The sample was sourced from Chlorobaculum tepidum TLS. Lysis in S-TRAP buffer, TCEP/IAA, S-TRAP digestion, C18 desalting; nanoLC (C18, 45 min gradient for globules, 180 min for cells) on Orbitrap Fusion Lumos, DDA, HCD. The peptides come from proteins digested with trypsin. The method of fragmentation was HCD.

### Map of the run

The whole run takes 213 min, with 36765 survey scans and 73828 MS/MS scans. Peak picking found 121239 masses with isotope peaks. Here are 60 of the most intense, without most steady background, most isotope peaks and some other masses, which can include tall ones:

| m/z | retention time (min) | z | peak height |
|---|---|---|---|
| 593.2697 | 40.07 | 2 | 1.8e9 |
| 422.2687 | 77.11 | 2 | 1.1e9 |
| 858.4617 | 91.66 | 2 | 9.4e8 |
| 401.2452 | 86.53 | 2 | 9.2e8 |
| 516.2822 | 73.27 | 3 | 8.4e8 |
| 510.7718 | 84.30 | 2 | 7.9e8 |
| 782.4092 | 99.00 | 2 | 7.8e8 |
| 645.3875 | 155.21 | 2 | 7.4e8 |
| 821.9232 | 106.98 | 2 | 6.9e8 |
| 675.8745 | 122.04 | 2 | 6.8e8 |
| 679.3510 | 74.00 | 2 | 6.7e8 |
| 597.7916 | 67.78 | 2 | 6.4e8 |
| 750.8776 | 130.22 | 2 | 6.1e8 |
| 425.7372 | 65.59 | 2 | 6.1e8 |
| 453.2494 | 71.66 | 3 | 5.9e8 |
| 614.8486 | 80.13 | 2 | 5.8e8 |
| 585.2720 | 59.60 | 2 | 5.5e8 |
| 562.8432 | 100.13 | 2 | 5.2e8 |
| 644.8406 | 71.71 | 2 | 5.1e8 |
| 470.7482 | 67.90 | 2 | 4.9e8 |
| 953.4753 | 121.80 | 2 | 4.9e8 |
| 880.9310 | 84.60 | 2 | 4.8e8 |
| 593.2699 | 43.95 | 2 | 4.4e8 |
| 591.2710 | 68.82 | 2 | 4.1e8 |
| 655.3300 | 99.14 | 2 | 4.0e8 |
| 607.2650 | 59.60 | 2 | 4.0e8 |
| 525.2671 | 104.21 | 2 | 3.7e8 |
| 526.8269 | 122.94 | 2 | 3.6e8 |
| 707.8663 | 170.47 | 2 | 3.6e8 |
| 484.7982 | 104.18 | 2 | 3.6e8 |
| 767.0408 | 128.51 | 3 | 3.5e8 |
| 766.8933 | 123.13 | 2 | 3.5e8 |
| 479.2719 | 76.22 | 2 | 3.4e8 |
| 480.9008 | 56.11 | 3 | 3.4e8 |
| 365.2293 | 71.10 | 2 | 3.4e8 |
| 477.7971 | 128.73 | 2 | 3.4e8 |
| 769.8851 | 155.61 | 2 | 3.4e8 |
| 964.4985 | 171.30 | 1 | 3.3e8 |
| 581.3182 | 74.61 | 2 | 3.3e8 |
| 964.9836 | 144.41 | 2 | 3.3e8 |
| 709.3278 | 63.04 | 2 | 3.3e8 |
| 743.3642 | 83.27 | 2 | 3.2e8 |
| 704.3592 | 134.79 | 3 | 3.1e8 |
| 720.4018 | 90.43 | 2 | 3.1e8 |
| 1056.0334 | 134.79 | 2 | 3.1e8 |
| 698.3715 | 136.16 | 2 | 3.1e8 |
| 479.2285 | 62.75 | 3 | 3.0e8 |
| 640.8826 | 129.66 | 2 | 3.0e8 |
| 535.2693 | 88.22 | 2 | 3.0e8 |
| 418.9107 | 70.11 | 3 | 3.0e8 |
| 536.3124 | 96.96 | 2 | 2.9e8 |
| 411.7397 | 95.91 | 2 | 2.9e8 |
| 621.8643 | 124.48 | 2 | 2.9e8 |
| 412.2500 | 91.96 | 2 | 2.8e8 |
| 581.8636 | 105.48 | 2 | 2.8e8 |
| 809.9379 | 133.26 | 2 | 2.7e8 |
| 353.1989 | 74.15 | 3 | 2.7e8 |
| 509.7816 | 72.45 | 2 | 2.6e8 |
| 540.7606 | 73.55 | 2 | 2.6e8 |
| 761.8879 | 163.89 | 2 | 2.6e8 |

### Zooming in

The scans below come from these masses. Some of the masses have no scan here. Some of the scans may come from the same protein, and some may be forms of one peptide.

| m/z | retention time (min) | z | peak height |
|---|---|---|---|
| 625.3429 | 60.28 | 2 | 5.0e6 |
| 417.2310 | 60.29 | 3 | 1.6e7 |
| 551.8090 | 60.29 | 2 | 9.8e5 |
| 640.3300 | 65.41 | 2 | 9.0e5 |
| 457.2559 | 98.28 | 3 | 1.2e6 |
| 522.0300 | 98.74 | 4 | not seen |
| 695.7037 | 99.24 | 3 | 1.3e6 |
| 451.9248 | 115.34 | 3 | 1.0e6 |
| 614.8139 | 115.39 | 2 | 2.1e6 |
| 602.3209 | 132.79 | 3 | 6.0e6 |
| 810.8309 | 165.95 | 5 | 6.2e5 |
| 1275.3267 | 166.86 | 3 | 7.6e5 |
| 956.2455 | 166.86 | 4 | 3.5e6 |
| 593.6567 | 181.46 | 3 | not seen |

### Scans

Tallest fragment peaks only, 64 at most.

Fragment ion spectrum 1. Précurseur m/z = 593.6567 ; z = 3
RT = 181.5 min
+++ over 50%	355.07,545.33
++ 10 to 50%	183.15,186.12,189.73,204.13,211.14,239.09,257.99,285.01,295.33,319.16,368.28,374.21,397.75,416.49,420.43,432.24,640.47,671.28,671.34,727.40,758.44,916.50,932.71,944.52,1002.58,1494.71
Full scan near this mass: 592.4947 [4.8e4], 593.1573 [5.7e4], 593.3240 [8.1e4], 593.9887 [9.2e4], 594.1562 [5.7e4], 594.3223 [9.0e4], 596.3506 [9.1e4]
Putative peptide: LAFEPLYWNVLLDGK at M+1, probability 90%
Explained peaks:
- 204.13: y2
- 319.16: y3
- 432.24: y4
- 545.33: y5
- 758.44: y7
- 944.52: y8
- 186.12: y2-H2O
- 374.21: internal-PLY

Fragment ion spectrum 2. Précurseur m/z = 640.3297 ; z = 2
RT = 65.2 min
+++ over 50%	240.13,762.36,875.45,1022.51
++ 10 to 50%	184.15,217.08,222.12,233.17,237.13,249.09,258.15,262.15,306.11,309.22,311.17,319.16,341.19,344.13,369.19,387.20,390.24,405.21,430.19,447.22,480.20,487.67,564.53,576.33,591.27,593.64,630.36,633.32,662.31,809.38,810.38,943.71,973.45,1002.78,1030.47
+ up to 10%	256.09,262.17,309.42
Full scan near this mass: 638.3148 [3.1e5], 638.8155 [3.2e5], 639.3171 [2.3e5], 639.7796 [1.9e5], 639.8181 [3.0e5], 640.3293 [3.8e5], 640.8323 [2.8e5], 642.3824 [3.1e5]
Putative peptide: EKFIESVQGDK, probability 99%
Explained peaks:
- 319.16: y3
- 447.22: y4
- 633.32: y6
- 762.36: y7
- 875.45: y8
- 1022.51: y9
- 258.15: b2
- 405.21: b3
- 430.19: y4-NH3
- 240.13: b2-H2O
- 387.20: b3-H2O
- 217.08: internal-ES

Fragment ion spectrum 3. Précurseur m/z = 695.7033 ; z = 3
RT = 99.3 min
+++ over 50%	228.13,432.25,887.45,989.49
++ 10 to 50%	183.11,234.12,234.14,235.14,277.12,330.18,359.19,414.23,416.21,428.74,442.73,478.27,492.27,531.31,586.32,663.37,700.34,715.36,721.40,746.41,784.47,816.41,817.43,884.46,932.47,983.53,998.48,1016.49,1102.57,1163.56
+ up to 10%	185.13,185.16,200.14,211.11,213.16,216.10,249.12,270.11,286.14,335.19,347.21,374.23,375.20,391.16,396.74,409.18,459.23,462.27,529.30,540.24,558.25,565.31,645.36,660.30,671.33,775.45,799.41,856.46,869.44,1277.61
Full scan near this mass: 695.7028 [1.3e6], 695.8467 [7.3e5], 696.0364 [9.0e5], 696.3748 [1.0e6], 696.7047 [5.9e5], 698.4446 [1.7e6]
Putative peptide: ALKHDGVYVIGDATNVPTSK, probability 99%
Explained peaks:
- 234.14: y2
- 335.19: y3
- 432.25: y4
- 531.31: y5
- 645.36: y6
- 746.41: y7
- 932.47: y9
- 989.49: y10
- 1102.57: y11
- 185.13: b2
- 565.31: b5
- 721.40: b7
- 884.46: b8
- 442.73: b8 2+
- 983.53: b9
- 492.27: b9 2+
- 414.23: y4-H2O
- 856.46: a8
- 286.14: internal-IGD
- 409.18: internal-HDGV
Probably mixed in: LNFEATEGLGPDK (2+, m/z 695.85): b2 228.13, y3 359.19, b3 375.20, y4 416.21, y5 529.30, y6 586.32, y7 715.36, y8 816.41, y9 887.45, y10 1016.49, y11 1163.56, y12 1277.61

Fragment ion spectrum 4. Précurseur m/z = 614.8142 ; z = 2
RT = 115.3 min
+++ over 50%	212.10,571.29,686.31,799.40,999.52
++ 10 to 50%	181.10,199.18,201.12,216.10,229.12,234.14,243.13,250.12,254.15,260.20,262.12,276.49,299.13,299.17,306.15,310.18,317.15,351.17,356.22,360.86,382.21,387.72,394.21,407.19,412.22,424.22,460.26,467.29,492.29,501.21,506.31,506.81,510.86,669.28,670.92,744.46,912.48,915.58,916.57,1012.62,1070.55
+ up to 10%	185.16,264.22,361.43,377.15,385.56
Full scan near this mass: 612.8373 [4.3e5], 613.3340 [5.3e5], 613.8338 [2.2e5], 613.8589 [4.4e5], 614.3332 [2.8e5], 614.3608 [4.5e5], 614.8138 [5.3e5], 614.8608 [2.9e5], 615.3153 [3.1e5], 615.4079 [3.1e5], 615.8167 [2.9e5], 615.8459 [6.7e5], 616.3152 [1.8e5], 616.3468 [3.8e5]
Putative peptide: GTASLIDFNYK, probability 99%
Explained peaks:
- 310.18: y2
- 424.22: y3
- 571.29: y4
- 686.31: y5
- 799.40: y6
- 912.48: y7
- 999.52: y8
- 1070.55: y9
- 317.15: b4
- 407.19: y3-NH3
- 669.28: y5-NH3
- 212.10: b3-H2O
- 299.13: b4-H2O
- 412.22: b5-H2O
- 201.12: internal-SL
- 229.12: internal-ID
- 262.12: internal-FN
- 377.15: internal-DFN

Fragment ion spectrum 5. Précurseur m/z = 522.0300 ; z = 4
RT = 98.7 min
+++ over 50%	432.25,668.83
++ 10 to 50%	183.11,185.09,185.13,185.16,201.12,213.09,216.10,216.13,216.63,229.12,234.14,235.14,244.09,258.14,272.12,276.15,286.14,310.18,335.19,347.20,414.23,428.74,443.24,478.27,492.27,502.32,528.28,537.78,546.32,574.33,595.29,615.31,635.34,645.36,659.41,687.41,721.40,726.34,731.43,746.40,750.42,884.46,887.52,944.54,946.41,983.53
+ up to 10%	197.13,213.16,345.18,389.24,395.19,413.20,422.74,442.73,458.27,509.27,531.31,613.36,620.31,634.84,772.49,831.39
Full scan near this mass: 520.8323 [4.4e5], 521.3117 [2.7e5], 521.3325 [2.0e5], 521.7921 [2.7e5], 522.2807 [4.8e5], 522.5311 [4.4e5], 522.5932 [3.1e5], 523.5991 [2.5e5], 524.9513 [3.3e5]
Same neutral mass as scan 3, at another charge. The peaks in common include scan 3's b9, b9 2+, y2, y3, y4, y5, y6 and y7.
Putative peptide: ALKHDGVYVIGDATNVPTSK, probability 99%
Explained peaks:
- 234.14: y2
- 335.19: y3
- 432.25: y4
- 216.63: y4 2+
- 531.31: y5
- 645.36: y6
- 746.40: y7
- 185.13: b2
- 721.40: b7
- 884.46: b8
- 442.73: b8 2+
- 983.53: b9
- 492.27: b9 2+
- 634.84: b12 2+
- 216.13: y2-H2O
- 414.23: y4-H2O
- 244.09: internal-GDA
- 272.12: internal-DGV
- 286.14: internal-IGD
- 443.24: b8 2+ M+1
- 635.34: b12 2+ M+1

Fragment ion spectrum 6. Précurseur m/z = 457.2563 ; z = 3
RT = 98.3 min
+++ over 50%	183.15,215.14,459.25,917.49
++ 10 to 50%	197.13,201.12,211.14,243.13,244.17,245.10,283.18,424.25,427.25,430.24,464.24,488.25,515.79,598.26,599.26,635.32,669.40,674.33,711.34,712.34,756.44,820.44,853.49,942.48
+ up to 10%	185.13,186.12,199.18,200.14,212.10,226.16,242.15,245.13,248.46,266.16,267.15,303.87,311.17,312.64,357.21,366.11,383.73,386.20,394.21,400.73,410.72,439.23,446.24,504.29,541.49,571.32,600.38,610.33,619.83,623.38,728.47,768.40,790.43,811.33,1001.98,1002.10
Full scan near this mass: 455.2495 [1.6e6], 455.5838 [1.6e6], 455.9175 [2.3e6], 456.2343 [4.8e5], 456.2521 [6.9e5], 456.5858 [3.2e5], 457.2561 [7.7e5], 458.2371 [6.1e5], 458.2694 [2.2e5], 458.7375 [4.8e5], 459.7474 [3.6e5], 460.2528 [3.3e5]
Putative peptide: IEPLPGKFPM(ox)PK, probability 99%
Explained peaks:
- 244.17: y2
- 488.25: y4
- 635.32: y5
- 820.44: y7
- 410.72: y7 2+
- 917.49: y8
- 459.25: y8 2+
- 515.79: y9 2+
- 243.13: b2
- 226.16: y2-H2O
- 424.25: y4-CH4SO
- 571.32: y5-CH4SO
- 756.44: y7-CH4SO
- 853.49: y8-CH4SO
- 427.25: y8-CH4SO 2+
- 619.83: y11-H2O 2+
- 215.14: a2
- 283.18: internal-PGK
- 430.24: internal-PGKF
- 674.33: internal-PGKFPM(ox)

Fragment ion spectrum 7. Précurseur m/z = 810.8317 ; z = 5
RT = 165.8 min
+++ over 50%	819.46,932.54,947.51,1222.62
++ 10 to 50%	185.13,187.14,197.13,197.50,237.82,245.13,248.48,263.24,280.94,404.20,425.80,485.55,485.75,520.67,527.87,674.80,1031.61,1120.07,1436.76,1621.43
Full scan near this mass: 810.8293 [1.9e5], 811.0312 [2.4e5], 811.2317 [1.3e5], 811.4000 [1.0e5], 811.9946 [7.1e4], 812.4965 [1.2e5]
Putative peptide: VKYDTLVIVPTTIGDPVISNSGIDDGIGYVPTHHNTLK at M+1, probability 55%; or none of these, probability 45%
Explained peaks:
- 947.51: y8
- 1436.76: y13
- 819.46: b7
- 932.54: b8
- 1031.61: b9

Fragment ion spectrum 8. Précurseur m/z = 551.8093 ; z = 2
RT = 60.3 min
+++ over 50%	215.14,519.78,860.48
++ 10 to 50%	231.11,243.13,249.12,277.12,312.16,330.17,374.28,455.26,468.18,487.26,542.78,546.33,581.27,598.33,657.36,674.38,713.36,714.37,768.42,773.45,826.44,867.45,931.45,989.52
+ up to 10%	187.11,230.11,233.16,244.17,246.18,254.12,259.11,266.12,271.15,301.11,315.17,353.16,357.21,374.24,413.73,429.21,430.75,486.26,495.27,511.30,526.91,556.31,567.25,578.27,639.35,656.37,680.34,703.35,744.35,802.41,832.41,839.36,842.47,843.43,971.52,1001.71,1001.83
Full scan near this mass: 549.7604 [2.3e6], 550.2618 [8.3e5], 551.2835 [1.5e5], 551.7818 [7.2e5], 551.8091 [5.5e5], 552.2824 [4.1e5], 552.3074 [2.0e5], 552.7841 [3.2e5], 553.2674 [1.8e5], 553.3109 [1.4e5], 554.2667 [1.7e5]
Putative peptide: IESVQGDKVK, probability 99%
Explained peaks:
- 246.18: y2
- 374.28: y3
- 546.33: y5
- 674.38: y6
- 773.45: y7
- 860.48: y8
- 430.75: y8 2+
- 989.52: y9
- 495.27: y9 2+
- 243.13: b2
- 330.17: b3
- 656.37: y6-H2O
- 657.36: y6-NH3
- 842.47: y8-H2O
- 971.52: y9-H2O
- 486.26: y9-H2O 2+
- 312.16: b3-H2O
- 215.14: a2
- 187.11: internal-SV
- 301.11: internal-QGD
- 315.17: internal-SVQ
- 429.21: internal-QGDK

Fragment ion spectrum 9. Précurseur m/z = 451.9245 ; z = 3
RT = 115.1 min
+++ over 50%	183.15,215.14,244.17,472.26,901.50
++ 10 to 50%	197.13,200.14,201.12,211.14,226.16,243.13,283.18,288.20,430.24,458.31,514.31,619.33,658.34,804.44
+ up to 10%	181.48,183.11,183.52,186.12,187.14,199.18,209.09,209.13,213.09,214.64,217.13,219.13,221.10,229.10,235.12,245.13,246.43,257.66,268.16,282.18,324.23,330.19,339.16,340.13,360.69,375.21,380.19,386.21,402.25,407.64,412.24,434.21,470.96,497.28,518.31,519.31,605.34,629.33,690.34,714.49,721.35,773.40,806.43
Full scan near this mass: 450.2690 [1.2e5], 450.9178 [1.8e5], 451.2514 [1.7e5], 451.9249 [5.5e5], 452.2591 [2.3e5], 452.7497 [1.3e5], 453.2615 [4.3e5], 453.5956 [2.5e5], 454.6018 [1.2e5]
Relative to scan 6, the neutral mass is about 16.00 Da lighter. Shared peaks include scan 6's b2 and y2. Shifted by that mass: scan 6's y4 to 472.26, y5 to 619.33, y7 to 804.44, y8 to 901.50.
Putative peptide: IEPLPGKFPMPK, probability 99%
Explained peaks:
- 244.17: y2
- 375.21: y3
- 472.26: y4
- 619.33: y5
- 804.44: y7
- 901.50: y8
- 243.13: b2
- 226.16: y2-H2O
- 215.14: a2
- 183.15: internal-PL-CO
- 186.12: internal-GK
- 211.14: internal-PL
- 217.13: internal-FP-CO
- 229.10: internal-PM
- 245.13: internal-FP
- 268.16: internal-LPG
- 283.18: internal-PGK
- 430.24: internal-PGKF
- 658.34: internal-PGKFPM

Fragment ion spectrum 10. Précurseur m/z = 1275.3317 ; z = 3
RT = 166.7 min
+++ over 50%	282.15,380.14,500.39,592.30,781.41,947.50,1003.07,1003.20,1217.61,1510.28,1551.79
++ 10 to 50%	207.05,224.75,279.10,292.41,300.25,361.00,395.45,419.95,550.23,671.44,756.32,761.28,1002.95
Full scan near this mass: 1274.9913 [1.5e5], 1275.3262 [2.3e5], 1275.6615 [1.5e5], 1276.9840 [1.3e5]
Putative peptide: YDTLVIVPTTIGDPVISNSGIDDGIGYVPTHHNTLK at M+2, probability 60%; or none of these, probability 40%
Explained peaks:
- 947.50: y8
- 1551.79: y14
- 279.10: b2
- 380.14: b3
- 592.30: b5

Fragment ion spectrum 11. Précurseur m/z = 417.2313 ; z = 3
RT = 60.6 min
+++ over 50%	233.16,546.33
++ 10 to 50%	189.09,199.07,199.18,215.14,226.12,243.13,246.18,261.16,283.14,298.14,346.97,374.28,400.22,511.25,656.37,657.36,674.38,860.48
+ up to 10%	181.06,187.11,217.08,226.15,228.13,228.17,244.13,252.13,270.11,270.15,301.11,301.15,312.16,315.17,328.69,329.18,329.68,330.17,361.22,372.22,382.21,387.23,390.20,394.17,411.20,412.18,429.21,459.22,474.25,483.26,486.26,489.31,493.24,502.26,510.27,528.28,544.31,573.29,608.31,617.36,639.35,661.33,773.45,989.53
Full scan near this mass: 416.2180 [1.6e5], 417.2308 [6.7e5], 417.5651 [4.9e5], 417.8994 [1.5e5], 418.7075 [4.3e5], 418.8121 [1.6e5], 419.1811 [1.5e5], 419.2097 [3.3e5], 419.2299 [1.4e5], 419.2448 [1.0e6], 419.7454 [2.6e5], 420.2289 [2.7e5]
Compared with scan 8, this peptide measures about 147.07 Da heavier. The two peak together, so the shorter may have broken off the longer in the ion source. The peaks in common include scan 8's y2, y3, y5, y6, y7, y8 and y9. Shifted by that mass: that scan's b2 to 390.20 (b3 here).
Putative peptide: FIESVQGDKVK, probability 99%
Explained peaks:
- 246.18: y2
- 374.28: y3
- 489.31: y4
- 546.33: y5
- 674.38: y6
- 773.45: y7
- 387.23: y7 2+
- 860.48: y8
- 989.53: y9
- 261.16: b2
- 390.20: b3
- 228.17: y2-H2O
- 656.37: y6-H2O
- 657.36: y6-NH3
- 328.69: y6-H2O 2+
- 329.18: y6-NH3 2+
- 486.26: y9-H2O 2+
- 459.22: b4-H2O
- 233.16: a2
- 187.11: internal-SV
- 189.09: internal-ES-CO
- 199.07: internal-ES-H2O
- 215.14: internal-IE-CO
- 217.08: internal-ES
- 228.13: internal-VQ
- 243.13: internal-IE
- 244.13: internal-DK
- 301.11: internal-QGD
- 301.15: internal-GDK
- 312.16: internal-IES-H2O
- 315.17: internal-SVQ
- 330.17: internal-IES
- 400.22: internal-GDKV
- 429.21: internal-QGDK

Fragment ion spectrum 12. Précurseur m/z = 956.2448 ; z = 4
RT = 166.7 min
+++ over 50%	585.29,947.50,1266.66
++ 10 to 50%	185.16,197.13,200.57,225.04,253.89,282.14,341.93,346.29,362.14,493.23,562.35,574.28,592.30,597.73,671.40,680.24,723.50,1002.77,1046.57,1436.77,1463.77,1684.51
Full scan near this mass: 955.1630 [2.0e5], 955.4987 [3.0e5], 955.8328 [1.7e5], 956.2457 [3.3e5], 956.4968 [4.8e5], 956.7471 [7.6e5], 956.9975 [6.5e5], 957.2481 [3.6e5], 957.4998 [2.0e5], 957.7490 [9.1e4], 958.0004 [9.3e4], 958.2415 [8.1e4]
Putative peptide: YDTLVIVPTTIGDPVISNSGIDDGIGYVPTHHNTLK, probability 60%; or none of these, probability 40%
Explained peaks:
- 947.50: y8
- 1046.57: y9
- 1266.66: y11
- 1436.77: y13
- 493.23: b4
- 592.30: b5
- 362.14: b3-H2O
- 574.28: b5-H2O
- 197.13: internal-VP
- 585.29: internal-PTTIGD

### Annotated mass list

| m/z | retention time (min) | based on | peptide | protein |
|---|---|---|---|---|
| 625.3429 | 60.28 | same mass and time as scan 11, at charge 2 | FIESVQGDKVK | Sulfide dehydrogenase, flavoprotein subunit, putative (Q8KDM1) |
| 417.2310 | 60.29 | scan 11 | FIESVQGDKVK | Sulfide dehydrogenase, flavoprotein subunit, putative (Q8KDM1) |
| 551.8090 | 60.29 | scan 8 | IESVQGDKVK | Sulfide dehydrogenase, flavoprotein subunit, putative (Q8KDM1) |
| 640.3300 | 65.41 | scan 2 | EKFIESVQGDK | Sulfide dehydrogenase, flavoprotein subunit, putative (Q8KDM1) |
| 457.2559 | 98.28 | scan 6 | IEPLPGKFPM(ox)PK | Sulfide dehydrogenase, flavoprotein subunit, putative (Q8KDM1) |
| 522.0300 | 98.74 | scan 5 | ALKHDGVYVIGDATNVPTSK | Sulfide dehydrogenase, flavoprotein subunit, putative (Q8KDM1) |
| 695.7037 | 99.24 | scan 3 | ALKHDGVYVIGDATNVPTSK | Sulfide dehydrogenase, flavoprotein subunit, putative (Q8KDM1) |
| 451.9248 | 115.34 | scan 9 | IEPLPGKFPMPK | Sulfide dehydrogenase, flavoprotein subunit, putative (Q8KDM1) |
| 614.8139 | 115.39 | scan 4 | GTASLIDFNYK | Sulfide dehydrogenase, flavoprotein subunit, putative (Q8KDM1) |
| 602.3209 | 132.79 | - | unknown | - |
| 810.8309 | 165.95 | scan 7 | VKYDTLVIVPTTIGDPVISNSGIDDGIGYVPTHHNTLK at M+1 (uncertain) | Sulfide dehydrogenase, flavoprotein subunit, putative (Q8KDM1), if the peptide is right |
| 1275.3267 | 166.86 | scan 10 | YDTLVIVPTTIGDPVISNSGIDDGIGYVPTHHNTLK at M+2 (uncertain) | Sulfide dehydrogenase, flavoprotein subunit, putative (Q8KDM1), if the peptide is right |
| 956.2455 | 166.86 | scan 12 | YDTLVIVPTTIGDPVISNSGIDDGIGYVPTHHNTLK (uncertain) | Sulfide dehydrogenase, flavoprotein subunit, putative (Q8KDM1), if the peptide is right |
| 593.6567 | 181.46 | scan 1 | LAFEPLYWNVLLDGK at M+1 | Sulfide dehydrogenase, flavoprotein subunit, putative (Q8KDM1) |

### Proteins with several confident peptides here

- Scans 1, 2, 3, 4, 5, 6, 8, 9 and 11: 7 peptides of Sulfide dehydrogenase, flavoprotein subunit, putative (CT1025, Q8KDM1). These scans cover residues 228-240, 277-296, 338-360 and 378-392 of its 408 residues. Scans 7, 10 and 12 may belong here too.